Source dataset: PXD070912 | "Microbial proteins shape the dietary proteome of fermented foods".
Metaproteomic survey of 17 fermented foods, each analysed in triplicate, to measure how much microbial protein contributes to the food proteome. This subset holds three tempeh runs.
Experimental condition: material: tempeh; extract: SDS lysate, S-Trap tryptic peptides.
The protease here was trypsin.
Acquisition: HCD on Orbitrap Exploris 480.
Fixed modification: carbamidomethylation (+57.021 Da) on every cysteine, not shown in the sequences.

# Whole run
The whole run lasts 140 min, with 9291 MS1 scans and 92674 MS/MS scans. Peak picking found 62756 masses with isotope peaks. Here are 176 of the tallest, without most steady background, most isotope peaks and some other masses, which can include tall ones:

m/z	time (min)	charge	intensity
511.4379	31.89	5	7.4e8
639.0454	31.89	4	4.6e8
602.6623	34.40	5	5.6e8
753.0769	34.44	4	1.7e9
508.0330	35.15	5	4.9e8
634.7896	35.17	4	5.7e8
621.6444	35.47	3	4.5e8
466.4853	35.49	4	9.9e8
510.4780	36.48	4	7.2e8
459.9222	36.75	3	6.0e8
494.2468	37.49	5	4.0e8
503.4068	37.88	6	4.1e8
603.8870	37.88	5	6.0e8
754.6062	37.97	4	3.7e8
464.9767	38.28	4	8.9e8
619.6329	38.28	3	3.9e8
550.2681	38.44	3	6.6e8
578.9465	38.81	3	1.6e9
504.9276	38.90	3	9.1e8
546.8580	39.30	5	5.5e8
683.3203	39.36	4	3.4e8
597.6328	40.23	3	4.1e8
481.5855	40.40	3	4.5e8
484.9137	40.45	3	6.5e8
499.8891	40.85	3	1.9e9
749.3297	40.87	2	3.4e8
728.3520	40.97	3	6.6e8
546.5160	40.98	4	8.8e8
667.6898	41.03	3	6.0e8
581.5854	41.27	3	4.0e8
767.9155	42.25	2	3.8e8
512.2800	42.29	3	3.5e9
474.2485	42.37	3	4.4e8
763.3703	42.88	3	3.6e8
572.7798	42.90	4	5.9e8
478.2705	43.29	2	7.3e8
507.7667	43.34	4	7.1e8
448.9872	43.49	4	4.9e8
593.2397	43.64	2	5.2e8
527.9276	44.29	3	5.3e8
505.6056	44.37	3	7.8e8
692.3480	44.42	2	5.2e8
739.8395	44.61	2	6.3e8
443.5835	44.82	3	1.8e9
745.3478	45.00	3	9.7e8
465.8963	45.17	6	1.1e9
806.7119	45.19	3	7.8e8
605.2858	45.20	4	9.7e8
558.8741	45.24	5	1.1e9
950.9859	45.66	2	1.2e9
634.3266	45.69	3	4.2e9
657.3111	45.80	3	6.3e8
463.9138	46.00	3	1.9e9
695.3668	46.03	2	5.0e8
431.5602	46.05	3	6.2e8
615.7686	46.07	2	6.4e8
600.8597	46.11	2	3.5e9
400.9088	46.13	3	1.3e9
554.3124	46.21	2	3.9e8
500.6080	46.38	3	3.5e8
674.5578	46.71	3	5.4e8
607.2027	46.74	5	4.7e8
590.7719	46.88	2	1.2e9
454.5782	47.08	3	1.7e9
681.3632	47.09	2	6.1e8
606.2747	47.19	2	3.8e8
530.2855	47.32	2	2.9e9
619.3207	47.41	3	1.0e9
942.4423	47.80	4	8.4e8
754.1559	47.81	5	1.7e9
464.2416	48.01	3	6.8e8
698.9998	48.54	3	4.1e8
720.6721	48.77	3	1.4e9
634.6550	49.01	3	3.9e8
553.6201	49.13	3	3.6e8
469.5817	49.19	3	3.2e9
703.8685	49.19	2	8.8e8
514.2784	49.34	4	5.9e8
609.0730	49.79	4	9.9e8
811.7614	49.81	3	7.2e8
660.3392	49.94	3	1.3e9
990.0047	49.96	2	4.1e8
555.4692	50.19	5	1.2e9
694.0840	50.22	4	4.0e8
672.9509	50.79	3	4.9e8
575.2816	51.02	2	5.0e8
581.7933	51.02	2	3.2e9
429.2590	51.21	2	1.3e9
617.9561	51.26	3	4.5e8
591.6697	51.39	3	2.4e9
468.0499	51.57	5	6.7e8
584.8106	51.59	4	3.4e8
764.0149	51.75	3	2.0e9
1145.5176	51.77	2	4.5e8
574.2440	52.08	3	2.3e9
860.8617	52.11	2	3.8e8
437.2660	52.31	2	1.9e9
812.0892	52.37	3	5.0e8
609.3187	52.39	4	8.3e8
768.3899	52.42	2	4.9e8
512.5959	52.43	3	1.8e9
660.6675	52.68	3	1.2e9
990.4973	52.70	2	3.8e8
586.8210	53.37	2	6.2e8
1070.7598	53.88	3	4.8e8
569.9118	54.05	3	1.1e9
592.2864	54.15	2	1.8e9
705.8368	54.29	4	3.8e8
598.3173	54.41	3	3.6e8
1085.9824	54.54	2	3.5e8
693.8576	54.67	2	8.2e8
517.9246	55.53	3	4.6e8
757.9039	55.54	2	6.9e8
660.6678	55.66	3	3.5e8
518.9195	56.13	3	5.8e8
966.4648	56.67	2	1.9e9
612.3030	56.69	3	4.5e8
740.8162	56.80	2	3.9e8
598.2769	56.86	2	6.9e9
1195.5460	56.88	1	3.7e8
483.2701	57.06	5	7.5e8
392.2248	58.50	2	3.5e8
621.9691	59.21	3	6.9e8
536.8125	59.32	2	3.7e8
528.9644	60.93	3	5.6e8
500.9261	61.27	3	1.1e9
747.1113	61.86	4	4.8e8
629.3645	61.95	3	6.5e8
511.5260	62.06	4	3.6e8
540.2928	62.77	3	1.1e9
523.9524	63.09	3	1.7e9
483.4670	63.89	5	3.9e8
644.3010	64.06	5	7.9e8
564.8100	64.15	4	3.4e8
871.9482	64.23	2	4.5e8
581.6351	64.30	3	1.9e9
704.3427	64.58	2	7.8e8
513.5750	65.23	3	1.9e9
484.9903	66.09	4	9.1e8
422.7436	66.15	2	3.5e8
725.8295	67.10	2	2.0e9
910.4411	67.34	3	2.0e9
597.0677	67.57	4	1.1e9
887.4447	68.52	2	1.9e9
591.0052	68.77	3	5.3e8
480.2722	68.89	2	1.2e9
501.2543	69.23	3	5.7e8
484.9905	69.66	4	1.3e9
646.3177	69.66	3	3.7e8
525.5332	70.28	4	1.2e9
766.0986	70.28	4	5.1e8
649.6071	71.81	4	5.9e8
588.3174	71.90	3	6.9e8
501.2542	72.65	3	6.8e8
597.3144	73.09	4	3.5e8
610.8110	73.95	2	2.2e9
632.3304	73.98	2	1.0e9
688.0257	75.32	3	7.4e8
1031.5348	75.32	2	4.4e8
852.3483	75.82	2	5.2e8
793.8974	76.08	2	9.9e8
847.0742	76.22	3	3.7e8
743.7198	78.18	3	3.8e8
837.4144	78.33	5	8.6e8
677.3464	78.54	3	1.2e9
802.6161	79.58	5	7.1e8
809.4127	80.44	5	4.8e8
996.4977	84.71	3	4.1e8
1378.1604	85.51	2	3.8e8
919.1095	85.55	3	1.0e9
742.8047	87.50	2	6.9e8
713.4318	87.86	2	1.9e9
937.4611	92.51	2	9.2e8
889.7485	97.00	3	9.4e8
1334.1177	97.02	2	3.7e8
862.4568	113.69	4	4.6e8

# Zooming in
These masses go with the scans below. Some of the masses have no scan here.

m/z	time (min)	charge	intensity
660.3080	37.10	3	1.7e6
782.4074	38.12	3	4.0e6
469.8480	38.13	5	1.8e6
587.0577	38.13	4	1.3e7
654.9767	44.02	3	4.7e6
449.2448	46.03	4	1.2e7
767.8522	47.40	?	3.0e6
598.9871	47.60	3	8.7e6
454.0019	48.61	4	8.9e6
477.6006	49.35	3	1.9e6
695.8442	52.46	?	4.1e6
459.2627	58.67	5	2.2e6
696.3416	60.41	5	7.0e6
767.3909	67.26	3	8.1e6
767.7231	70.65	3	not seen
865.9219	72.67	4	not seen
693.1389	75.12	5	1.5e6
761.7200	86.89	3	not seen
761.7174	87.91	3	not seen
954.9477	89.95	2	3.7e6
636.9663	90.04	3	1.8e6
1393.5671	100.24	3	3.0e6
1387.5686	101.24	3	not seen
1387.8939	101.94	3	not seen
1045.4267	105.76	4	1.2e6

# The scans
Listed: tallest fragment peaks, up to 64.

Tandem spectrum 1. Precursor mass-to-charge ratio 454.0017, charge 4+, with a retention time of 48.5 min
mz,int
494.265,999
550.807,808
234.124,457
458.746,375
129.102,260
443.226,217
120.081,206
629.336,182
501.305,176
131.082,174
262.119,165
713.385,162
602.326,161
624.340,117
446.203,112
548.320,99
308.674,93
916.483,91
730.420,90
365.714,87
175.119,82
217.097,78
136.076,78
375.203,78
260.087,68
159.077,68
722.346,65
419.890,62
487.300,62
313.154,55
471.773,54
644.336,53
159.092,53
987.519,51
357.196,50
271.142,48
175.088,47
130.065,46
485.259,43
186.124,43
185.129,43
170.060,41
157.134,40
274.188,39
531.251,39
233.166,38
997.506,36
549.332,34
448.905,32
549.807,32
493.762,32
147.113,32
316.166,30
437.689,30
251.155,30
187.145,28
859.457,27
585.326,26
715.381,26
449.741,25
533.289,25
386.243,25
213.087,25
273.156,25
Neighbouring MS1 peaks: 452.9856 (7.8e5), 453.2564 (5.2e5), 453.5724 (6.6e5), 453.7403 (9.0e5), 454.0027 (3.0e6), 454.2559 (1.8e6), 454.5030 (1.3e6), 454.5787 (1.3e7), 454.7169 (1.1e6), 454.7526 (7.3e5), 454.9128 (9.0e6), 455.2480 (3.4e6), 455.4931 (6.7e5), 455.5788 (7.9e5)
Labelled peaks: [(129.102, "y(1)-18"), (131.082, "a(2)"), (147.113, "y(1)"), (157.134, "internal-IA-28"), (159.077, "b(2)"), (185.129, "internal-IA"), (186.124, "internal-GK"), (213.087, "internal-PD"), (251.155, "y(5)^2+"), (273.156, "internal-SGK"), (308.674, "y(6)^2+"), (357.196, "y(7)^2+"), (386.243, "y(4)-18"), (449.741, "prec-17^4+"), (485.259, "b(10)-18^2+"), (494.265, "b(10)^2+"), (501.305, "y(5)"), (531.251, "b(5)"), (549.807, "y(11)^2+"), (550.807, "b(11)^2+"), (585.326, "y(12)^2+"), (644.336, "b(6)"), (713.385, "y(7)"), (715.381, "b(7)"), (987.519, "b(10)")]
Assignment: SASREIASGKIPDPGSLK - 0.99
Probable co-eluting peptide: NFLAGEKDNVVR (3+), giving y(1) 175.119, b(2) 262.119, y(2) 274.188, b(3) 375.203, y(4) 487.300, y(5) 602.326, y(6) 730.420, y(8) 916.483

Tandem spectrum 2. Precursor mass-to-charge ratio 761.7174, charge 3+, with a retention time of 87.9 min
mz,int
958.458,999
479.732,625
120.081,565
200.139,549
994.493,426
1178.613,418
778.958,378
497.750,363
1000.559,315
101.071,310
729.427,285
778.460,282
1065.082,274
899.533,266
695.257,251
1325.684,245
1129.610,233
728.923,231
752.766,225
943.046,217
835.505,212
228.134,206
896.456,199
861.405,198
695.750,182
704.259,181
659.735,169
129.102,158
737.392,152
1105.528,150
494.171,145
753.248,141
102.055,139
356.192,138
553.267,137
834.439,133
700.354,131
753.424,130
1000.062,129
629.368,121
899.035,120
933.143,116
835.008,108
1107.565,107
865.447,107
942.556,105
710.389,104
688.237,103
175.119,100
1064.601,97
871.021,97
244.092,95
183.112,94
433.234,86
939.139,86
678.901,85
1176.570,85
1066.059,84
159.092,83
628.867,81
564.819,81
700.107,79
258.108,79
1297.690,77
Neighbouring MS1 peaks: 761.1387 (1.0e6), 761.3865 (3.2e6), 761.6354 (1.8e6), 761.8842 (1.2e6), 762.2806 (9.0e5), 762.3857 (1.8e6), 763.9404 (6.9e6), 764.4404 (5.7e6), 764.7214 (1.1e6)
Labelled peaks: [(101.071, "Q immonium"), (102.055, "E immonium"), (120.081, "F immonium"), (175.119, "y(1)"), (356.192, "internal-QVQ"), (433.234, "b(7)^2+"), (479.732, "y(9)^2+"), (497.750, "b(8)^2+"), (553.267, "y(10)^2+"), (737.392, "b(6)"), (861.405, "y(8)"), (865.447, "b(7)"), (958.458, "y(9)"), (994.493, "b(8)"), (1105.528, "y(10)"), (1176.570, "y(11)"), (1178.613, "b(10)"), (1297.690, "a(11)"), (1325.684, "b(11)")]
Assignment: (-17.03)-QIERQVQELAFPGSAQDVER - 0.90

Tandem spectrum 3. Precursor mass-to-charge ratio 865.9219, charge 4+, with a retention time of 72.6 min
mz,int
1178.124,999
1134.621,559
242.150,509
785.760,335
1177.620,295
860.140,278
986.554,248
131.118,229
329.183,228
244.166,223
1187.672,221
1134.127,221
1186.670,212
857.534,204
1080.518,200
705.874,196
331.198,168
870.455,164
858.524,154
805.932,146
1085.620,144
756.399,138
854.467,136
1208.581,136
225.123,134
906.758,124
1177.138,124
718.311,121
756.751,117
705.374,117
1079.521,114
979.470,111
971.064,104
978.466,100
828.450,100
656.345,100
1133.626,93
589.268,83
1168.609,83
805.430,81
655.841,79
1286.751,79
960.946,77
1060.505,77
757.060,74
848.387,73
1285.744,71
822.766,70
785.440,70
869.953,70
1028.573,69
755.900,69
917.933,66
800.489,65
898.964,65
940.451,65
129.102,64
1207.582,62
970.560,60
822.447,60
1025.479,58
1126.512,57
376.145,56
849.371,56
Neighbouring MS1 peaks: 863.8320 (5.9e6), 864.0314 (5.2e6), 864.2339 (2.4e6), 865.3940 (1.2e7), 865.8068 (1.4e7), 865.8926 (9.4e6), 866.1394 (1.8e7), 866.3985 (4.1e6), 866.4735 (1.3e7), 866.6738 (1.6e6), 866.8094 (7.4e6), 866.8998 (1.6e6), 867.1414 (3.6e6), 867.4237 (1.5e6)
Labelled peaks: [(129.102, "y(1)-18"), (960.946, "y(17)^2+"), (1060.505, "y(19)^2+")]
Assignment: ATGSNVITPGGLAAMAQSAAAYNADCKHDQDKVK - 0.60
Probable co-eluting peptide: LQSPDDERKQIVTVEGGLSVISPK (3+), giving b(2) 242.150, y(2) 244.166, b(3) 329.183, y(3) 331.198, y(8) 800.489, y(10) 986.554, y(11) 1085.620, y(12) 1186.670, y(13) 1285.744

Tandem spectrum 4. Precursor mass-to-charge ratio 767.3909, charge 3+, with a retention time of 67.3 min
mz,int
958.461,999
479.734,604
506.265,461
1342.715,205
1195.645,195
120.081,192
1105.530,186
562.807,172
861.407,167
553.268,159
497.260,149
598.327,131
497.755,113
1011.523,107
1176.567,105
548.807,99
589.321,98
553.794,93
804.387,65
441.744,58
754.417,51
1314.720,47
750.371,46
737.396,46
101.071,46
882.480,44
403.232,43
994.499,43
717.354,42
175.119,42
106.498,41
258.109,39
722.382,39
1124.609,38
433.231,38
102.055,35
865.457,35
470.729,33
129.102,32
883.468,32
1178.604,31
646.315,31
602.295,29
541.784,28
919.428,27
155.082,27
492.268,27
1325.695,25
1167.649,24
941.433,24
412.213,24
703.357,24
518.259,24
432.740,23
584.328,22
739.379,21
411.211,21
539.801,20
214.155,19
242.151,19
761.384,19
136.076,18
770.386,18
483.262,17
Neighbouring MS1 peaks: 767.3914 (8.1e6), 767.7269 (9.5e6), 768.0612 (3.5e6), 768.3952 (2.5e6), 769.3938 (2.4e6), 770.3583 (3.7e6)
Against scan 2, the neutral mass is about 17.02 Da heavier. The peaks in common include scan 2's y(1), y(8), y(9), y(9)^2+, y(10), y(10)^2+ and y(11). Shifted by that mass, divided by the ion's charge: scan 2's b(6) to 754.417, b(7) to 882.480, b(7)^2+ to 441.744, b(8) to 1011.523, b(8)^2+ to 506.265.
Labelled peaks: [(101.071, "a(1)"), (102.055, "E immonium"), (120.081, "F immonium"), (155.082, "internal-PG"), (175.119, "y(1)"), (214.155, "a(2)"), (242.151, "b(2)"), (258.109, "internal-QE"), (403.232, "y(3)"), (432.740, "b(7)-18^2+"), (433.231, "b(7)-17^2+"), (441.744, "b(7)^2+"), (470.729, "y(9)-18^2+"), (479.734, "y(9)^2+"), (497.260, "b(8)-18^2+"), (497.755, "b(8)-17^2+"), (506.265, "b(8)^2+"), (518.259, "y(4)"), (553.268, "y(10)^2+"), (562.807, "b(9)^2+"), (589.321, "b(10)-18^2+"), (598.327, "b(10)^2+"), (646.315, "y(5)"), (717.354, "y(6)"), (737.396, "b(6)-17"), (754.417, "b(6)"), (761.384, "prec-18^3+"), (804.387, "y(7)"), (861.407, "y(8)"), (865.457, "b(7)-17"), (882.480, "b(7)"), (941.433, "y(9)-17"), (958.461, "y(9)"), (994.499, "b(8)-17"), (1011.523, "b(8)"), (1105.530, "y(10)"), (1124.609, "b(9)"), (1167.649, "a(10)"), (1176.567, "y(11)"), (1195.645, "b(10)"), (1314.720, "a(11)"), (1325.695, "b(11)-17"), (1342.715, "b(11)")]
Assignment: QIERQVQELAFPGSAQDVER - 0.99

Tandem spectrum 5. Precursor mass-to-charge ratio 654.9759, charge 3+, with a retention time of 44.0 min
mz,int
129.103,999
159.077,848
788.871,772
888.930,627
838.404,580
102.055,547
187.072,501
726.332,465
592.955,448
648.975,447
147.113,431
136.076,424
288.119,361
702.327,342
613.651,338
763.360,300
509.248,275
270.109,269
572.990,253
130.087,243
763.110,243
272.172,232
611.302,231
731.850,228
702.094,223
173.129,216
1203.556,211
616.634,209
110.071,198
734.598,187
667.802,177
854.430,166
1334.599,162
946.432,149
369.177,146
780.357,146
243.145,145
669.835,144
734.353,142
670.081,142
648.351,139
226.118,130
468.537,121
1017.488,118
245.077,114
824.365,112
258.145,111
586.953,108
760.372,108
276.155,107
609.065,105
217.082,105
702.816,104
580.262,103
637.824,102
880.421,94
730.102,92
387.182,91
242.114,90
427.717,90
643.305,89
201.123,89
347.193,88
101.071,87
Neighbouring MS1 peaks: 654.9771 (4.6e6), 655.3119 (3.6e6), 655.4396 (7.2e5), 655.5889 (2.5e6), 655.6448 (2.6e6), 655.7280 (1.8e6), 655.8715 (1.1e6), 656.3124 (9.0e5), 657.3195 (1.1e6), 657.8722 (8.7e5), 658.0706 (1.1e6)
Labelled peaks: [(102.055, "E immonium"), (129.103, "y(1)-18"), (130.087, "y(1)-17"), (136.076, "Y immonium"), (147.113, "y(1)"), (159.077, "a(2)"), (173.129, "internal-TV-28"), (187.072, "b(2)"), (201.123, "internal-TV"), (243.145, "internal-NK"), (258.145, "y(2)-18"), (270.109, "b(3)-18"), (276.155, "y(2)"), (288.119, "b(3)"), (347.193, "y(3)"), (369.177, "b(4)-18"), (427.717, "y(7)^2+"), (509.248, "y(8)^2+"), (592.955, "y(15)^3+"), (611.302, "y(5)"), (616.634, "y(16)^3+"), (648.975, "prec-18^3+"), (667.802, "y(11)^2+"), (726.332, "y(6)"), (731.850, "y(12)^2+"), (760.372, "b(7)"), (780.357, "y(13)-17^2+"), (788.871, "y(13)^2+"), (838.404, "y(14)^2+"), (854.430, "y(7)"), (880.421, "y(15)-17^2+"), (888.930, "y(15)^2+"), (946.432, "b(9)"), (1017.488, "y(8)"), (1203.556, "y(10)"), (1334.599, "y(11)")]
Assignment: DATVNKMGEYKDYTAEK - 0.99

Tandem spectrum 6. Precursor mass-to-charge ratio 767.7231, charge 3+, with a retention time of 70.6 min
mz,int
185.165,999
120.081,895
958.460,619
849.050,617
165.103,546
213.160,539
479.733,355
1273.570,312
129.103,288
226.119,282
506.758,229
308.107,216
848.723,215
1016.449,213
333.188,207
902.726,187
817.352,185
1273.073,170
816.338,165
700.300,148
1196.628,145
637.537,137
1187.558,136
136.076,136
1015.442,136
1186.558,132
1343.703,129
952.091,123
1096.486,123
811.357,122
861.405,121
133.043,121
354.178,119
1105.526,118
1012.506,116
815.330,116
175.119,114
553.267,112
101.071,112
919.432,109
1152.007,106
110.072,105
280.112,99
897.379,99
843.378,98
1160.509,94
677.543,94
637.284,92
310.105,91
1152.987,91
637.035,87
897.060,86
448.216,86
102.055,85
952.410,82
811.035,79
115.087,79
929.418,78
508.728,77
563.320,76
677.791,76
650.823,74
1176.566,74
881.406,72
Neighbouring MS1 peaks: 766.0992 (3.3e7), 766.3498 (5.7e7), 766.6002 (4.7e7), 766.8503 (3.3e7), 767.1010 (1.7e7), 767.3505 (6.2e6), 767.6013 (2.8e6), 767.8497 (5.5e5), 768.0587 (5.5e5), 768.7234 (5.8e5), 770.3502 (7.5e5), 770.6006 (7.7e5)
Labelled peaks: [(101.071, "a(1)"), (102.055, "E immonium"), (120.081, "F immonium"), (175.119, "y(1)"), (479.733, "y(9)^2+"), (506.758, "b(8)^2+"), (553.267, "y(10)^2+"), (861.405, "y(8)"), (958.460, "y(9)"), (1012.506, "b(8)"), (1105.526, "y(10)"), (1176.566, "y(11)"), (1196.628, "b(10)"), (1343.703, "b(11)")]
Assignment: QIERQVQ(+0.98)ELAFPGSAQDVER - 0.30; alternatively QIERQ(+0.98)VQELAFPGSAQDVER - 0.30; alternatively Q(+0.98)IERQVQELAFPGSAQDVER - 0.25

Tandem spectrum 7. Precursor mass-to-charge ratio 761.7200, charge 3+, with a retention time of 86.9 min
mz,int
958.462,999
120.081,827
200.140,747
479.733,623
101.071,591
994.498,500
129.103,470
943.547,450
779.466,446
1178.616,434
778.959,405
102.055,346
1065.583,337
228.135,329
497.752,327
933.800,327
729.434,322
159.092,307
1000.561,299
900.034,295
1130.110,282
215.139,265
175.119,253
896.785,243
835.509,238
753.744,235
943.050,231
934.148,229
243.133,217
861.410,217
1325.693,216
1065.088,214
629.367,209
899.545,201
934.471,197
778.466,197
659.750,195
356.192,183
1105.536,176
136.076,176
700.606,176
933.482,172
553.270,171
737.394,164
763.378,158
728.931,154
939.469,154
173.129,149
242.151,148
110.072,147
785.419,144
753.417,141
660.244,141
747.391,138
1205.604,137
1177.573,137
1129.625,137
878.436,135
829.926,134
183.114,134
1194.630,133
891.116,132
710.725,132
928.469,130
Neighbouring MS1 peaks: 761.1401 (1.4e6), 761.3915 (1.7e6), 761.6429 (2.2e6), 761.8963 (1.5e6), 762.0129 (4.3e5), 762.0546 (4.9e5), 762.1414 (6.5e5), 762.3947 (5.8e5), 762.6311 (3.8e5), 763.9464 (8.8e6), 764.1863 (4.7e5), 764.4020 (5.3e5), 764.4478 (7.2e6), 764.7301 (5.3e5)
Same precursor as scan 2. Shared peaks include scan 2's b(10), b(11), y(1), y(8), y(9), y(9)^2+, y(10) and y(10)^2+.
Labelled peaks: [(101.071, "Q immonium"), (102.055, "E immonium"), (120.081, "F immonium"), (175.119, "y(1)"), (356.192, "internal-QVQ"), (479.733, "y(9)^2+"), (497.752, "b(8)^2+"), (553.270, "y(10)^2+"), (737.394, "b(6)"), (861.410, "y(8)"), (878.436, "y(16)-18^2+"), (958.462, "y(9)"), (994.498, "b(8)"), (1105.536, "y(10)"), (1178.616, "b(10)"), (1325.693, "b(11)")]
Assignment: (-17.03)-QIERQVQELAFPGSAQDVER - 0.90

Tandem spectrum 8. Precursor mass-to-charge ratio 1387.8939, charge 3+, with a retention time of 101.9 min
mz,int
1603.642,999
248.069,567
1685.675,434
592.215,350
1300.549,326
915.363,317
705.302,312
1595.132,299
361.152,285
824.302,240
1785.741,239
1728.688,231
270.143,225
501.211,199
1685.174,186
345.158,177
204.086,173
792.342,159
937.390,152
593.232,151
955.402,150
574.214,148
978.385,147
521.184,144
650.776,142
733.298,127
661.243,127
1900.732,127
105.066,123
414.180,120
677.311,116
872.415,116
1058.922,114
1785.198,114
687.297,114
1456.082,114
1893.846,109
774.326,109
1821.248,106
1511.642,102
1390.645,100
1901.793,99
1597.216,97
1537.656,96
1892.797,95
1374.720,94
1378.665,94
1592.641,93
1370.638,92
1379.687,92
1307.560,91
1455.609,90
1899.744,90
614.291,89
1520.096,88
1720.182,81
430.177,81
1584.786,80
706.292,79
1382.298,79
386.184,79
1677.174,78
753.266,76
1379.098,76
Labelled peaks: nothing assigned
Assignment: not identified

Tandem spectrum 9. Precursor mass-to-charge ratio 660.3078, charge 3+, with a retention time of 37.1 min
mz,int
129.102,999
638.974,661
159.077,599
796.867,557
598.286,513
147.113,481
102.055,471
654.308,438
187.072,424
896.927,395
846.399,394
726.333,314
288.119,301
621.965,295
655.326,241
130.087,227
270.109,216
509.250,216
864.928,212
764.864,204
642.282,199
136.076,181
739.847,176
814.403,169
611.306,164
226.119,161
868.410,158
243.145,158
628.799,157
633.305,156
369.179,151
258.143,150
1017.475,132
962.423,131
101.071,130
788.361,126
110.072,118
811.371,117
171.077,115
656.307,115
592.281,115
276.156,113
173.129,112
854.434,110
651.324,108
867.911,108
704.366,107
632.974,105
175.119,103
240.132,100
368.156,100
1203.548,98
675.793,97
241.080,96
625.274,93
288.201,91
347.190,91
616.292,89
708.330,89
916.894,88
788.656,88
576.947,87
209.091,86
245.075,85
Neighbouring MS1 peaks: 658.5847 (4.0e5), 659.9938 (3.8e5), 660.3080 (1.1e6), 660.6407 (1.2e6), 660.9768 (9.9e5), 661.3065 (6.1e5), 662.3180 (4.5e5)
Relative to scan 5, this peptide measures about 16.00 Da heavier. Shared peaks include scan 5's y(2), y(3), y(5), y(6), y(7), y(8), y(8)^2+ and y(10). Moved by the same mass, divided by the ion's charge: that scan's b(9) to 962.423, y(11)^2+ to 675.793, y(12)^2+ to 739.847, y(13)^2+ to 796.867, y(14)^2+ to 846.399.
Labelled peaks: [(102.055, "E immonium"), (129.102, "y(1)-18"), (130.087, "y(1)-17"), (136.076, "Y immonium"), (147.113, "y(1)"), (159.077, "a(2)"), (187.072, "b(2)"), (243.145, "internal-NK"), (258.143, "y(2)-18"), (270.109, "b(3)-18"), (276.156, "y(2)"), (288.119, "b(3)"), (347.190, "y(3)"), (369.179, "b(4)-18"), (509.250, "y(8)^2+"), (598.286, "y(15)^3+"), (611.306, "y(5)"), (621.965, "y(16)^3+"), (638.974, "prec-64^3+"), (654.308, "prec-18^3+"), (675.793, "y(11)^2+"), (708.330, "y(6)-18"), (726.333, "y(6)"), (739.847, "y(12)^2+"), (764.864, "y(13)-64^2+"), (788.361, "y(13)-17^2+"), (796.867, "y(13)^2+"), (814.403, "y(14)-64^2+"), (846.399, "y(14)^2+"), (854.434, "y(7)"), (864.928, "y(15)-64^2+"), (896.927, "y(15)^2+"), (916.894, "b(16)^2+"), (962.423, "b(9)"), (1017.475, "y(8)"), (1203.548, "y(10)")]
Assignment: DATVNKM(+15.99)GEYKDYTAEK - 0.99

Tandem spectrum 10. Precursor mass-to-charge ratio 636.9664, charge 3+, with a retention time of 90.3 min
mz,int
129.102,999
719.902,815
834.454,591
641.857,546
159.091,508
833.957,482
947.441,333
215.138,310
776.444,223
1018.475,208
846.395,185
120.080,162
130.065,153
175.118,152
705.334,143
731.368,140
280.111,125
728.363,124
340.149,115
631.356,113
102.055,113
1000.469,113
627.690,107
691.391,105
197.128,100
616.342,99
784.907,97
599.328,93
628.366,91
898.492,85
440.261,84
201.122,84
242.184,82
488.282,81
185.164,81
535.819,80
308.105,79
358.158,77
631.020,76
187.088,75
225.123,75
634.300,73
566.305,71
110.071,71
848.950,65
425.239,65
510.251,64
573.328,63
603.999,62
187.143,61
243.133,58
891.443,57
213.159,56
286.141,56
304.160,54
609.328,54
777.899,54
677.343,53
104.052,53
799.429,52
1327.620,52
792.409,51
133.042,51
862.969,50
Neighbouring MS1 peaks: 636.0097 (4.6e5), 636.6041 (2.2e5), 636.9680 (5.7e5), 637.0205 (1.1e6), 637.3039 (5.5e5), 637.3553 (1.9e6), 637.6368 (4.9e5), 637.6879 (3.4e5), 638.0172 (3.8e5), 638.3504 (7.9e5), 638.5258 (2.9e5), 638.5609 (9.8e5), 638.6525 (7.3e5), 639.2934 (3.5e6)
Labelled peaks: [(102.055, "E immonium"), (120.080, "F immonium"), (133.042, "a(1)"), (159.091, "W immonium"), (175.118, "y(1)"), (280.111, "a(2)"), (304.160, "y(2)"), (308.105, "b(2)"), (488.282, "y(4)"), (616.342, "y(5)"), (634.300, "b(6)"), (677.343, "a(7)"), (705.334, "b(7)"), (731.368, "y(6)"), (846.395, "y(7)"), (947.441, "y(8)"), (1000.469, "y(9)-18"), (1018.475, "y(9)")]
Assignment: CFVGGLAWATDDQALER - 0.99

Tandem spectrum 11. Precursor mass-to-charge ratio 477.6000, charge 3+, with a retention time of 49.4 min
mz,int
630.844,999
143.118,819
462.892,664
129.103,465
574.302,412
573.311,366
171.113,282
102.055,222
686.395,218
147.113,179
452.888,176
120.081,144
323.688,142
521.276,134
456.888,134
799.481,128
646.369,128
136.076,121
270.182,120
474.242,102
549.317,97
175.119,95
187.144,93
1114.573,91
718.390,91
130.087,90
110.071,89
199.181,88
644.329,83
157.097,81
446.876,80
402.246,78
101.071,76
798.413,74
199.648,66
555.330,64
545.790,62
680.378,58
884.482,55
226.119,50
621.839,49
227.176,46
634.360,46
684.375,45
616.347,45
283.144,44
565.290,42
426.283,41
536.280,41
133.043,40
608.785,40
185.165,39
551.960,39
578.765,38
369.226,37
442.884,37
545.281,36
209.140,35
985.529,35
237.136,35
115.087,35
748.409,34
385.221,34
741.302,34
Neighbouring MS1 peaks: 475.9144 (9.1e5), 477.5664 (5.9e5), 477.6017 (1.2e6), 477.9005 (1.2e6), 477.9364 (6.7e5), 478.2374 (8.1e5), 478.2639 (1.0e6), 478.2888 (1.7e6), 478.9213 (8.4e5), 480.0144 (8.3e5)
Labelled peaks: [(102.055, "E immonium"), (129.103, "y(1)-18"), (130.087, "y(1)-17"), (143.118, "a(2)"), (147.113, "y(1)"), (171.113, "b(2)"), (385.221, "internal-VRE"), (426.283, "internal-GLVR"), (545.790, "y(9)^2+"), (574.302, "y(10)^2+"), (621.839, "y(11)-18^2+"), (630.844, "y(11)^2+"), (680.378, "y(12)^2+")]
Assignment: AVLGLVRESETEK - 0.90
Probable co-eluting peptide: GVLIVNNAR (2+), giving b(2) 157.097, y(1) 175.119, b(3) 270.182, y(4) 474.242, y(5) 573.311, y(6) 686.395, y(7) 799.481

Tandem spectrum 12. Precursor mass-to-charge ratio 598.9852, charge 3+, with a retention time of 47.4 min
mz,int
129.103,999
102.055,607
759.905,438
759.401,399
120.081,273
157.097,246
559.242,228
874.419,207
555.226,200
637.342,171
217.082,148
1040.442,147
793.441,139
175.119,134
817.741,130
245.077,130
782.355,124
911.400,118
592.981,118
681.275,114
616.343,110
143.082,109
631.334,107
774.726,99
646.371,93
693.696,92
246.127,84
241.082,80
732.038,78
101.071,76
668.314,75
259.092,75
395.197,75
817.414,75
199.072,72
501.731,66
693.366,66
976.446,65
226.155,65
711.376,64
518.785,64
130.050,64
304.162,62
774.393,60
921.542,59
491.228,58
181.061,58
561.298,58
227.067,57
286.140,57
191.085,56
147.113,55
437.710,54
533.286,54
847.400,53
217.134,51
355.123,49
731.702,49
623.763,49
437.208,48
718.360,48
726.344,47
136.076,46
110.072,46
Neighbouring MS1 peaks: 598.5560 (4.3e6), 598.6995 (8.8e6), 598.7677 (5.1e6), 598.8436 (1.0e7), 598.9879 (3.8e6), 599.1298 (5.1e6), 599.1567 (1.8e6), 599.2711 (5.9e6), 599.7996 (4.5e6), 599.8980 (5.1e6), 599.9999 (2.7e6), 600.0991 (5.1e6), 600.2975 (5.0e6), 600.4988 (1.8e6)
Labelled peaks: [(101.071, "Q immonium"), (110.072, "H immonium"), (120.081, "F immonium"), (136.076, "Y immonium"), (175.119, "y(1)"), (437.710, "y(7)^2+"), (518.785, "b(8)^2+"), (533.286, "b(4)"), (592.981, "prec-18^3+"), (631.334, "y(5)"), (646.371, "b(5)"), (759.401, "y(6)"), (793.441, "b(6)"), (874.419, "y(7)"), (921.542, "b(7)")]
Assignment: RFQTLFKN(+0.98)QYGHVR - 0.98

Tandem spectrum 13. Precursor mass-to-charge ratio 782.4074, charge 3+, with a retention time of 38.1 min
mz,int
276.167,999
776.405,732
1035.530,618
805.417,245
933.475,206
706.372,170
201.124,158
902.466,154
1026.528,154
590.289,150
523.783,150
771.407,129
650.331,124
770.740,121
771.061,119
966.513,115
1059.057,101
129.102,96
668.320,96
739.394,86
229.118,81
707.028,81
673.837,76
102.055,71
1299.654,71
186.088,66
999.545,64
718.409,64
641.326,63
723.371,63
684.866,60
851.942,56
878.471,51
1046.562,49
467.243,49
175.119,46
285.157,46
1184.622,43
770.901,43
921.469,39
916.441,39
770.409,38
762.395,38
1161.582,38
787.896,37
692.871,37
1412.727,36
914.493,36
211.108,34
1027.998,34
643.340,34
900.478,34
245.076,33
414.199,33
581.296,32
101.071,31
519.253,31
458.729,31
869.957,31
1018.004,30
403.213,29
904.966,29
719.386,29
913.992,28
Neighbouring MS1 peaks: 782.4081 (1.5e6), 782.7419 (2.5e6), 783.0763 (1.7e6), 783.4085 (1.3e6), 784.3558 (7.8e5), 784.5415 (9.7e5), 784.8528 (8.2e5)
Labelled peaks: [(101.071, "Q immonium"), (102.055, "a(1)"), (175.119, "y(1)"), (186.088, "internal-GQ"), (201.124, "a(2)"), (211.108, "b(2)-18"), (229.118, "b(2)"), (276.167, "y(2)"), (285.157, "internal-VGQ"), (403.213, "y(7)^2+"), (414.199, "b(4)"), (458.729, "y(8)-17^2+"), (467.243, "y(8)^2+"), (519.253, "y(4)"), (523.783, "y(9)^2+"), (581.296, "y(10)^2+"), (590.289, "y(5)"), (641.326, "b(12)-18^2+"), (643.340, "b(6)"), (650.331, "b(12)^2+"), (673.837, "y(12)^2+"), (706.372, "y(19)^3+"), (723.371, "y(13)^2+"), (739.394, "y(20)^3+"), (762.395, "b(14)-17^2+"), (770.901, "b(14)^2+"), (776.405, "prec-18^3+"), (787.896, "y(14)^2+"), (805.417, "y(7)"), (851.942, "y(15)^2+"), (869.957, "b(16)-17^2+"), (878.471, "b(16)^2+"), (900.478, "b(8)"), (902.466, "y(16)^2+"), (913.992, "b(17)^2+"), (914.493, "b(17)^2+ iso1"), (916.441, "y(8)-17"), (933.475, "y(8)"), (966.513, "y(17)^2+"), (999.545, "b(9)"), (1026.528, "b(19)-18^2+"), (1035.530, "b(19)^2+"), (1046.562, "y(9)"), (1059.057, "y(19)^2+"), (1161.582, "y(10)"), (1184.622, "b(11)"), (1299.654, "b(12)"), (1412.727, "b(13)")]
Assignment: EVGQKTKEVGQDIQSKAQDTR - 0.99

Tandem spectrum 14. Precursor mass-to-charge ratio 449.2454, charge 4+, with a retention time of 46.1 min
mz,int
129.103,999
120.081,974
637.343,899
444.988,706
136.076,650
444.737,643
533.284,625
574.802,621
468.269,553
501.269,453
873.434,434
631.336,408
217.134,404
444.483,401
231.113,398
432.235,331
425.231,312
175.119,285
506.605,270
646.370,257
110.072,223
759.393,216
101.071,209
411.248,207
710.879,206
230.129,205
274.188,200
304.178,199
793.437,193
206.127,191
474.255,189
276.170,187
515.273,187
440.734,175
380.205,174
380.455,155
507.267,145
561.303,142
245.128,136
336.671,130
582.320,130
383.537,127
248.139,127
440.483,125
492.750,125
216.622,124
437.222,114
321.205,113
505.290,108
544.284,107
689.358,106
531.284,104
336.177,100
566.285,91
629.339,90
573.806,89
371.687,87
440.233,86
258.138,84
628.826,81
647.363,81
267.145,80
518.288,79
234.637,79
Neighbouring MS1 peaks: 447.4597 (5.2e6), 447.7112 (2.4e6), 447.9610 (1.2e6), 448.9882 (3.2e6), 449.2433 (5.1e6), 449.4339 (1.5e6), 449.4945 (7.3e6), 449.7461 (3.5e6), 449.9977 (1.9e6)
Against scan 12, the neutral mass is about 0.98 Da lighter. The peaks in common include that scan's b(4), b(5), b(6), y(1), y(5) and y(6). Moved by the same mass, divided by the ion's charge: scan 12's b(8)^2+ to 518.288, y(7) to 873.434, y(7)^2+ to 437.222.
Labelled peaks: [(101.071, "Q immonium"), (110.072, "H immonium"), (120.081, "F immonium"), (136.076, "Y immonium"), (175.119, "y(1)"), (206.127, "y(3)^2+"), (216.622, "b(3)^2+"), (234.637, "y(4)^2+"), (258.138, "b(4)-18^2+"), (267.145, "b(4)^2+"), (274.188, "y(2)"), (276.170, "internal-FK"), (304.178, "b(2)"), (371.687, "y(6)-17^2+"), (383.537, "y(9)^3+"), (411.248, "y(3)"), (432.235, "b(3)"), (437.222, "y(7)^2+"), (444.737, "prec-18^4+"), (444.988, "prec-17^4+"), (468.269, "y(4)"), (492.750, "y(8)-17^2+"), (501.269, "y(8)^2+"), (505.290, "a(4)"), (515.273, "b(4)-18"), (518.288, "b(8)^2+"), (533.284, "b(4)"), (566.285, "y(9)-17^2+"), (573.806, "b(9)-17^2+"), (574.802, "y(9)^2+"), (582.320, "b(9)^2+"), (629.339, "b(5)-17"), (631.336, "y(5)"), (646.370, "b(5)"), (759.393, "y(6)"), (793.437, "b(6)"), (873.434, "y(7)")]
Assignment: RFQTLFKNQYGHVR - 0.99

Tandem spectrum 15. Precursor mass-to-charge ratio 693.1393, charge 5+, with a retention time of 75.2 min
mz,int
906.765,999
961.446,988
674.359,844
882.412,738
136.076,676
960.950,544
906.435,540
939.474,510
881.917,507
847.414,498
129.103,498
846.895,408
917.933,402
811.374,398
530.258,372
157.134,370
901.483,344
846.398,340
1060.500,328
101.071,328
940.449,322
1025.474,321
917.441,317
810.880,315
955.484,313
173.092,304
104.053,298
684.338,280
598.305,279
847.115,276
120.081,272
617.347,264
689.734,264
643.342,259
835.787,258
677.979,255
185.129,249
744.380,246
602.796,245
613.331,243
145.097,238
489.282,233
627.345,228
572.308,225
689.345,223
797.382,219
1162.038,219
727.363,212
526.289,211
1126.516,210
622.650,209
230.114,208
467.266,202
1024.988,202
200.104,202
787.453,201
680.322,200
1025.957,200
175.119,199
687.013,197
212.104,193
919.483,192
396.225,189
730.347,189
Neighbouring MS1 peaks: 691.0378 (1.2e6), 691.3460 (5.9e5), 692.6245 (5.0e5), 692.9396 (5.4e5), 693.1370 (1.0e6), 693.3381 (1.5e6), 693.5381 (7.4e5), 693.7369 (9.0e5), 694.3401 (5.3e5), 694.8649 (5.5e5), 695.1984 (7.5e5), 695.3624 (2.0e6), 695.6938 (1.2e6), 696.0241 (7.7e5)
Labelled peaks: [(101.071, "Q immonium"), (104.053, "M immonium"), (129.103, "y(1)-18"), (136.076, "Y immonium"), (145.097, "a(2)"), (157.134, "internal-LA-28"), (173.092, "b(2)"), (185.129, "internal-LA"), (200.104, "internal-AQ"), (212.104, "b(3)-18"), (230.114, "b(3)"), (396.225, "internal-PGGLA"), (467.266, "internal-PGGLAA"), (530.258, "b(6)"), (643.342, "b(7)"), (689.734, "prec-17^5+"), (727.363, "b(8)-17"), (744.380, "b(8)"), (811.374, "y(13)^2+"), (846.895, "y(14)^2+"), (882.412, "y(15)^2+"), (906.765, "y(26)^3+"), (917.933, "y(16)^2+"), (940.449, "y(27)^3+"), (955.484, "b(11)"), (961.446, "y(17)^2+"), (1025.474, "y(18)^2+"), (1126.516, "y(20)^2+"), (1162.038, "y(21)^2+")]
Assignment: ATGSNVITPGGLAAMAQSAAAYN(+0.98)ADCKHDQDKVK - 0.45; alternatively ATGSNVITPGGLAAMAQSAAAYNADCKHDQ(+0.98)DKVK - 0.15; alternatively ATGSNVITPGGLAAMAQSAAAYNADCKHDQDKVK at M+1 - 0.15

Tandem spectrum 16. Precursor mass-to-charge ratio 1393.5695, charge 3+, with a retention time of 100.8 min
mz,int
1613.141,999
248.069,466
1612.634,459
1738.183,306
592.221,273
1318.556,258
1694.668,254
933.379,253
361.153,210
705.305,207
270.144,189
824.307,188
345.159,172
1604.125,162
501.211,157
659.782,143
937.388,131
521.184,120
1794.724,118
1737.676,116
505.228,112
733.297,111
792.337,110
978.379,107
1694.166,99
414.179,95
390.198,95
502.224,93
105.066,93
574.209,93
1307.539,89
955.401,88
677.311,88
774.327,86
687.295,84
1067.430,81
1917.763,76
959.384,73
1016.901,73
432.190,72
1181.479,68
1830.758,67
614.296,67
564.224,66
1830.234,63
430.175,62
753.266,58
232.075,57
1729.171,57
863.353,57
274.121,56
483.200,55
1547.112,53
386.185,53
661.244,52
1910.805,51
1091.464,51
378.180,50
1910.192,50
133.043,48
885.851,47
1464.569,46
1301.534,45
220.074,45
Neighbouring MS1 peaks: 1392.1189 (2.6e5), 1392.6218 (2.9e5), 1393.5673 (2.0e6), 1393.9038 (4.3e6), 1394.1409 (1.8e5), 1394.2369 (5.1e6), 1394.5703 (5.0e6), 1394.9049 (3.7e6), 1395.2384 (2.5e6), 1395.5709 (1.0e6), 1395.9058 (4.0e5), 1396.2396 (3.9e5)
Labelled peaks: [(133.043, "C(cam) immonium"), (220.074, "a(2)"), (232.075, "internal-CA"), (248.069, "b(2)"), (274.121, "internal-CI"), (345.159, "internal-ICA"), (361.153, "b(3)"), (386.185, "internal-PCK"), (390.198, "y(3)"), (432.190, "internal-CALS"), (505.228, "y(4)"), (521.184, "b(4)"), (564.224, "a(5)"), (574.209, "b(5)-18"), (592.221, "b(5)"), (659.782, "y(11)^2+"), (677.311, "a(6)"), (687.295, "b(6)-18"), (705.305, "b(6)"), (774.327, "b(7)-18"), (792.337, "b(7)"), (885.851, "y(14)^2+"), (933.379, "y(8)"), (937.388, "b(8)-18"), (955.401, "b(8)"), (959.384, "y(15)^2+"), (1016.901, "y(16)^2+"), (1067.430, "y(17)^2+"), (1181.479, "y(19)^2+"), (1301.534, "y(11)-17"), (1318.556, "y(11)"), (1464.569, "y(23)^2+"), (1604.125, "y(26)-17^2+"), (1694.166, "y(27)^2+"), (1694.668, "y(27)^2+ iso1"), (1729.171, "y(28)-17^2+"), (1917.763, "y(15)")]
Assignment: SCICALSYPAQCFCVDITDFCYEPCKPSEDDKEN - 0.99

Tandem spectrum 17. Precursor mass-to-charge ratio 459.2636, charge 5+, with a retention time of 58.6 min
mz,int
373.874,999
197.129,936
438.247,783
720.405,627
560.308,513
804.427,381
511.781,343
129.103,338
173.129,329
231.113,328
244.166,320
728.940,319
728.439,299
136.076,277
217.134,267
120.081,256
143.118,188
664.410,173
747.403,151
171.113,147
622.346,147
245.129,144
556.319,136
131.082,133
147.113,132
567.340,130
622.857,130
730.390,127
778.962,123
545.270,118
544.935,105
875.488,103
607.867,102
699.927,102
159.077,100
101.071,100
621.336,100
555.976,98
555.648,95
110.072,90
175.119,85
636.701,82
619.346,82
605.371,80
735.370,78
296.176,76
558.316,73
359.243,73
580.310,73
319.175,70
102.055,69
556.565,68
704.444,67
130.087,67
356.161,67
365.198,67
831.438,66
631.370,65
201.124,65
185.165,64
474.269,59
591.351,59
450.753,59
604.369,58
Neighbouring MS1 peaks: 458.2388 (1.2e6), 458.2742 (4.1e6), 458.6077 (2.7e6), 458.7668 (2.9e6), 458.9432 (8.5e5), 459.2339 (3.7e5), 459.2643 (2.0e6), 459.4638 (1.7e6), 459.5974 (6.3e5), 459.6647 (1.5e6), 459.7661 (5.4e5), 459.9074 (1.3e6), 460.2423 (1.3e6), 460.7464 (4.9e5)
Labelled peaks: [(102.055, "E immonium"), (110.072, "H immonium"), (120.081, "F immonium"), (129.103, "y(1)-18"), (130.087, "y(1)-17"), (131.082, "a(2)"), (147.113, "y(1)"), (159.077, "b(2)"), (296.176, "y(5)^2+"), (591.351, "y(5)"), (607.867, "y(10)^2+"), (664.410, "y(11)^2+"), (699.927, "y(12)^2+"), (728.439, "y(13)^2+"), (728.940, "y(13)^2+ iso1"), (778.962, "y(14)^2+")]
Assignment: ASNLHGGVTGALLRPEKPFLSK - 0.90

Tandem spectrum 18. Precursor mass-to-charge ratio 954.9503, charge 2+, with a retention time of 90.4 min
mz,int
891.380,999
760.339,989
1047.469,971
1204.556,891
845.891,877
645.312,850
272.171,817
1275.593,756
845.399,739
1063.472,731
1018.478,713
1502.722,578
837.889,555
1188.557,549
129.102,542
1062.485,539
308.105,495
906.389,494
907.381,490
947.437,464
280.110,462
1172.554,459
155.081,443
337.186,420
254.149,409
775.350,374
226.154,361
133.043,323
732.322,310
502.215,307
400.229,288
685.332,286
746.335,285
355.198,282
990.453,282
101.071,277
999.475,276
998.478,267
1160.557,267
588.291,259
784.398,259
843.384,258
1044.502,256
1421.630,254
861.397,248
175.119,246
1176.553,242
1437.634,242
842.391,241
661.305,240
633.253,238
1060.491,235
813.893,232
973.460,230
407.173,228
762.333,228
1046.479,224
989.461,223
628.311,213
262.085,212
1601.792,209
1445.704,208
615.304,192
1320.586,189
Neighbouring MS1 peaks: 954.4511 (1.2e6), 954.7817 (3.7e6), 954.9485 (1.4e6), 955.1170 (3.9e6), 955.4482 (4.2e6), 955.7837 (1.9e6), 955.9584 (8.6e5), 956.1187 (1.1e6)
Same neutral mass as scan 10, in a different charge state and at about the same time. Recurring here: scan 10's b(2), y(1), y(8) and y(9).
Labelled peaks: [(101.071, "Q immonium"), (133.043, "a(1)"), (175.119, "y(1)"), (280.110, "a(2)"), (308.105, "b(2)"), (407.173, "b(3)"), (947.437, "y(8)"), (1018.478, "y(9)"), (1204.556, "y(10)"), (1275.593, "y(11)"), (1445.704, "y(13)"), (1502.722, "y(14)"), (1601.792, "y(15)")]
Assignment: CFVGGLAWATDDQALER - 0.99

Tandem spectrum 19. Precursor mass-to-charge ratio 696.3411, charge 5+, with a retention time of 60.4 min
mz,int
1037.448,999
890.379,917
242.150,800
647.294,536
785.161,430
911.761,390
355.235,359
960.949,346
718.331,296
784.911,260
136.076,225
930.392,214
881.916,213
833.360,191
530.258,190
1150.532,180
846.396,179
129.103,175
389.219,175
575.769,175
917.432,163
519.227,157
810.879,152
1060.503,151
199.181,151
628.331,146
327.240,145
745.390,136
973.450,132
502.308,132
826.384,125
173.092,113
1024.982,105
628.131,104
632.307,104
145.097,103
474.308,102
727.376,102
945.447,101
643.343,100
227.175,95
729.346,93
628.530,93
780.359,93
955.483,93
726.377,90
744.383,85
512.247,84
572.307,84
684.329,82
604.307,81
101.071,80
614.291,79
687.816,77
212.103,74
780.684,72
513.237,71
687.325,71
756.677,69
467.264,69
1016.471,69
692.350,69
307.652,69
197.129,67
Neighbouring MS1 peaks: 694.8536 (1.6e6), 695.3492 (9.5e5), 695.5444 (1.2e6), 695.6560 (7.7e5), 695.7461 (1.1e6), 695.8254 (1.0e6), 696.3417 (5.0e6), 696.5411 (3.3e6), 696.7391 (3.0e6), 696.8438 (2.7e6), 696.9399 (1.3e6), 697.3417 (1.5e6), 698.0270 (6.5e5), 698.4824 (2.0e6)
Labelled peaks: [(101.071, "Q immonium"), (129.103, "y(1)-18"), (136.076, "Y immonium"), (145.097, "a(2)"), (173.092, "b(2)"), (212.103, "b(3)-18"), (242.150, "internal-GLA"), (467.264, "internal-PGGLAA"), (512.247, "b(6)-18"), (513.237, "b(6)-17"), (530.258, "b(6)"), (643.343, "b(7)"), (726.377, "b(8)-18"), (727.376, "b(8)-18 iso1"), (729.346, "y(12)^2+"), (744.383, "b(8)"), (745.390, "b(8) iso1"), (810.879, "y(13)^2+"), (846.396, "y(14)^2+"), (881.916, "y(15)^2+"), (911.761, "y(26)^3+"), (917.432, "y(16)^2+"), (945.447, "y(27)^3+"), (955.483, "b(11)"), (960.949, "y(17)^2+"), (1016.471, "y(18)-17^2+"), (1024.982, "y(18)^2+"), (1060.503, "y(19)^2+")]
Assignment: ATGSNVITPGGLAAM(+15.99)AQSAAAYNADCKHDQDKVK at M+1 - 0.70; alternatively ATGSNVITP(+15.99)GGLAAMAQSAAAYNADCKHDQDKVK at M+1 - 0.20

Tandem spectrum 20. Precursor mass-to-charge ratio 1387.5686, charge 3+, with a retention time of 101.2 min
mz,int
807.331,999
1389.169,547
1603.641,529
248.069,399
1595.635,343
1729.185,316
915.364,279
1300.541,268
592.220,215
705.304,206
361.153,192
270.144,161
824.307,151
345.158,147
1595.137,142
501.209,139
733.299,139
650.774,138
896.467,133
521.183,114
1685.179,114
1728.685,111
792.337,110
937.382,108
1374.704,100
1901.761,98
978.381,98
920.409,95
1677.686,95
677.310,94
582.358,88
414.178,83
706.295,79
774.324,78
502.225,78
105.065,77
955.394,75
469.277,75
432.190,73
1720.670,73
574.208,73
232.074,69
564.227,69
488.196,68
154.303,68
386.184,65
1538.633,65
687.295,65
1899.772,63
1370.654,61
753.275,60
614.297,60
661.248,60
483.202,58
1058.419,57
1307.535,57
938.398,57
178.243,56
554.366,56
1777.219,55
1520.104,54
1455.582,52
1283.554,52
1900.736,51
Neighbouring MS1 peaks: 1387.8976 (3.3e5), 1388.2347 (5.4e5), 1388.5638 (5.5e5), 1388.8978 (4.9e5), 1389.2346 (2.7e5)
Labelled peaks: [(232.074, "internal-CA"), (248.069, "b(2)"), (345.158, "internal-ICA"), (361.153, "b(3)"), (386.184, "internal-PCK"), (432.190, "internal-CALS"), (488.196, "y(4)-17"), (521.183, "b(4)"), (564.227, "a(5)"), (574.208, "b(5)-18"), (592.220, "b(5)"), (650.774, "y(11)^2+"), (677.310, "a(6)"), (687.295, "b(6)-18"), (705.304, "b(6)"), (706.295, "y(12)-18^2+"), (774.324, "b(7)-18"), (792.337, "b(7)"), (915.364, "y(8)"), (937.382, "b(8)-18"), (955.394, "b(8)"), (1058.419, "y(17)^2+"), (1300.541, "y(11)"), (1455.582, "y(23)^2+"), (1595.137, "y(26)-17^2+"), (1595.635, "y(26)-17^2+ iso1"), (1603.641, "y(26)^2+"), (1685.179, "y(27)^2+"), (1728.685, "y(28)^2+"), (1729.185, "y(28)^2+ iso1"), (1899.772, "y(15)")]
Assignment: SCICALSYPAQCFCVDITDFCYEPCKPS(-18.01)EDDKEN - 0.15; alternatively SCICALSYPAQCFCVDITDFCYEPCKPSED(-18.01)DKEN - 0.10; alternatively SCICALSYPAQCFCVDITDFCYEPCKPSE(-18.01)DDKEN - 0.05

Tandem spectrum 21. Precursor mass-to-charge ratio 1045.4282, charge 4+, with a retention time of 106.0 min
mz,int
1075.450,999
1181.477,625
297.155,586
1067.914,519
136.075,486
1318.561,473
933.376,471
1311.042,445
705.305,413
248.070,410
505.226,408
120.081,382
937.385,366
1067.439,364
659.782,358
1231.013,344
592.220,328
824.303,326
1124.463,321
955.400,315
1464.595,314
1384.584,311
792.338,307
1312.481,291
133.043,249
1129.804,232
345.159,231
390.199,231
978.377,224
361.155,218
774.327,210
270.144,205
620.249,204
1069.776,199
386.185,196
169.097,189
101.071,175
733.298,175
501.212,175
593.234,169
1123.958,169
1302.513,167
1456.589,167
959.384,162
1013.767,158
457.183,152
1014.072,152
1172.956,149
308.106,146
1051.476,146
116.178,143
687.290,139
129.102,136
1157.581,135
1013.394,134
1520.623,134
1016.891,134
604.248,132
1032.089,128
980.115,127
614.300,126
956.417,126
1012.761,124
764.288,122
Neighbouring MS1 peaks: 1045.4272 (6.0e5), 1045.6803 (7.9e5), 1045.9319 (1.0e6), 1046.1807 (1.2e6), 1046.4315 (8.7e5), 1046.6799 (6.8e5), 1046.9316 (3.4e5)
The same neutral mass as scan 16, at another charge, but 5 min later. Shared peaks include scan 16's y(8), y(11), y(11)^2+, y(15)^2+, y(16)^2+, y(17)^2+, y(19)^2+ and y(23)^2+.
Labelled peaks: [(101.071, "Q immonium"), (120.081, "F immonium"), (133.043, "C(cam) immonium"), (136.075, "Y immonium"), (169.097, "internal-PA"), (248.070, "b(2)"), (297.155, "internal-PAQ"), (308.106, "internal-CF"), (345.159, "internal-ICA"), (361.155, "b(3)"), (386.185, "internal-PCK"), (390.199, "y(3)"), (457.183, "internal-PAQC"), (505.226, "y(4)"), (592.220, "b(5)"), (620.249, "y(5)"), (659.782, "y(11)^2+"), (687.290, "b(6)-18"), (705.305, "b(6)"), (764.288, "internal-PAQCFC"), (774.327, "b(7)-18"), (792.338, "b(7)"), (933.376, "y(8)"), (937.385, "b(8)-18"), (955.400, "b(8)"), (959.384, "y(15)^2+"), (1016.891, "y(16)^2+"), (1067.439, "y(17)^2+"), (1075.450, "y(26)^3+"), (1123.958, "y(18)^2+"), (1124.463, "y(18)^2+ iso1"), (1129.804, "y(27)^3+"), (1172.956, "y(19)-17^2+"), (1181.477, "y(19)^2+"), (1231.013, "y(20)^2+"), (1302.513, "y(21)-17^2+"), (1311.042, "y(21)^2+"), (1318.561, "y(11)"), (1464.595, "y(23)^2+")]
Assignment: SCICALSYPAQCFCVDITDFCYEPCKPSEDDKEN - 0.99

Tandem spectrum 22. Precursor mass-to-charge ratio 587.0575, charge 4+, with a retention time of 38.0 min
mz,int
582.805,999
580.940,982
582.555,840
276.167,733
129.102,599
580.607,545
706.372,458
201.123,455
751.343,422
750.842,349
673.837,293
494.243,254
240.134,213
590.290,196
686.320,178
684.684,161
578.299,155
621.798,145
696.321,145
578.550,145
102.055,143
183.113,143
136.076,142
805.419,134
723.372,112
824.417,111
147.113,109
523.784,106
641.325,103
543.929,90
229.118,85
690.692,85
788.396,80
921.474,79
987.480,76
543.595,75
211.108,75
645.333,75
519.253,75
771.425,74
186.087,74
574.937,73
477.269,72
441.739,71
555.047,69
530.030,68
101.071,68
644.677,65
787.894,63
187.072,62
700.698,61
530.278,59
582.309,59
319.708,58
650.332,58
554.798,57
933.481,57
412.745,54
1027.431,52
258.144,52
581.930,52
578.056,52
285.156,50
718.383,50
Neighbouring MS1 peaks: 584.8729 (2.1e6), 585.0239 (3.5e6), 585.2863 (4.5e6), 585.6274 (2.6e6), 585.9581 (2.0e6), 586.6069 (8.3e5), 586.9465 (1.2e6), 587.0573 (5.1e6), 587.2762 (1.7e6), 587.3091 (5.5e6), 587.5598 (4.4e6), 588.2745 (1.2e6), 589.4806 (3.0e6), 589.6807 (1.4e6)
Same neutral mass as scan 13, at another charge and at about the same time. Shared peaks include scan 13's y(5), y(7), y(8), y(9)^2+, y(12)^2+, y(13)^2+, y(14)^2+ and y(19)^3+.
Labelled peaks: [(101.071, "Q immonium"), (102.055, "a(1)"), (186.087, "internal-GQ"), (201.123, "a(2)"), (211.108, "b(2)-18"), (229.118, "b(2)"), (240.134, "y(6)^3+"), (258.144, "a(3)"), (276.167, "y(2)"), (285.156, "internal-VGQ"), (441.739, "b(8)-18^2+"), (519.253, "y(4)"), (523.784, "y(9)^2+"), (530.030, "y(19)^4+"), (530.278, "y(19)^4+ iso1"), (554.798, "y(20)^4+"), (555.047, "y(20)^4+ iso1"), (582.555, "prec-18^4+"), (582.805, "prec-17^4+"), (590.290, "y(5)"), (641.325, "b(12)-18^2+"), (644.677, "y(17)^3+"), (645.333, "y(11)^2+"), (650.332, "b(12)^2+"), (673.837, "y(12)^2+"), (690.692, "b(19)^3+"), (706.372, "y(19)^3+"), (718.383, "y(6)"), (723.372, "y(13)^2+"), (787.894, "y(14)^2+"), (788.396, "y(7)-17"), (805.419, "y(7)"), (933.481, "y(8)")]
Assignment: EVGQKTKEVGQDIQSKAQDTR - 0.99

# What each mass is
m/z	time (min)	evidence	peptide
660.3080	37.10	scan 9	DATVNKM(+15.99)GEYKDYTAEK
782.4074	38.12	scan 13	EVGQKTKEVGQDIQSKAQDTR
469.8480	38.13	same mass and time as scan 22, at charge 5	EVGQKTKEVGQDIQSKAQDTR
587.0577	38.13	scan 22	EVGQKTKEVGQDIQSKAQDTR
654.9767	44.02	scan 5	DATVNKMGEYKDYTAEK
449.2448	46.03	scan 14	RFQTLFKNQYGHVR
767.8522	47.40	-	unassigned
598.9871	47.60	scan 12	RFQTLFKN(+0.98)QYGHVR
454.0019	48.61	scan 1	SASREIASGKIPDPGSLK
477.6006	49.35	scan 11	AVLGLVRESETEK
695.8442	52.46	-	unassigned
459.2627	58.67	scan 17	ASNLHGGVTGALLRPEKPFLSK
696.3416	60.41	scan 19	ATGSNVITPGGLAAM(+15.99)AQSAAAYNADCKHDQDKVK at M+1 (site uncertain)
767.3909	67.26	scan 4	QIERQVQELAFPGSAQDVER
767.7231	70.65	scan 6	QIERQVQ(+0.98)ELAFPGSAQDVER (site uncertain)
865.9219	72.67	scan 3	ATGSNVITPGGLAAMAQSAAAYNADCKHDQDKVK (uncertain)
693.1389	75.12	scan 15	ATGSNVITPGGLAAMAQSAAAYN(+0.98)ADCKHDQDKVK (only a guess)
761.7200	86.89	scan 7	(-17.03)-QIERQVQELAFPGSAQDVER
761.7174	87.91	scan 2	(-17.03)-QIERQVQELAFPGSAQDVER
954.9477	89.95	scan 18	CFVGGLAWATDDQALER
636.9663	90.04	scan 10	CFVGGLAWATDDQALER
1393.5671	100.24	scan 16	SCICALSYPAQCFCVDITDFCYEPCKPSEDDKEN
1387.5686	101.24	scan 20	SCICALSYPAQCFCVDITDFCYEPCKPS(-18.01)EDDKEN (only a guess)
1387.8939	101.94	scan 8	unassigned
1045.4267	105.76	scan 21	SCICALSYPAQCFCVDITDFCYEPCKPSEDDKEN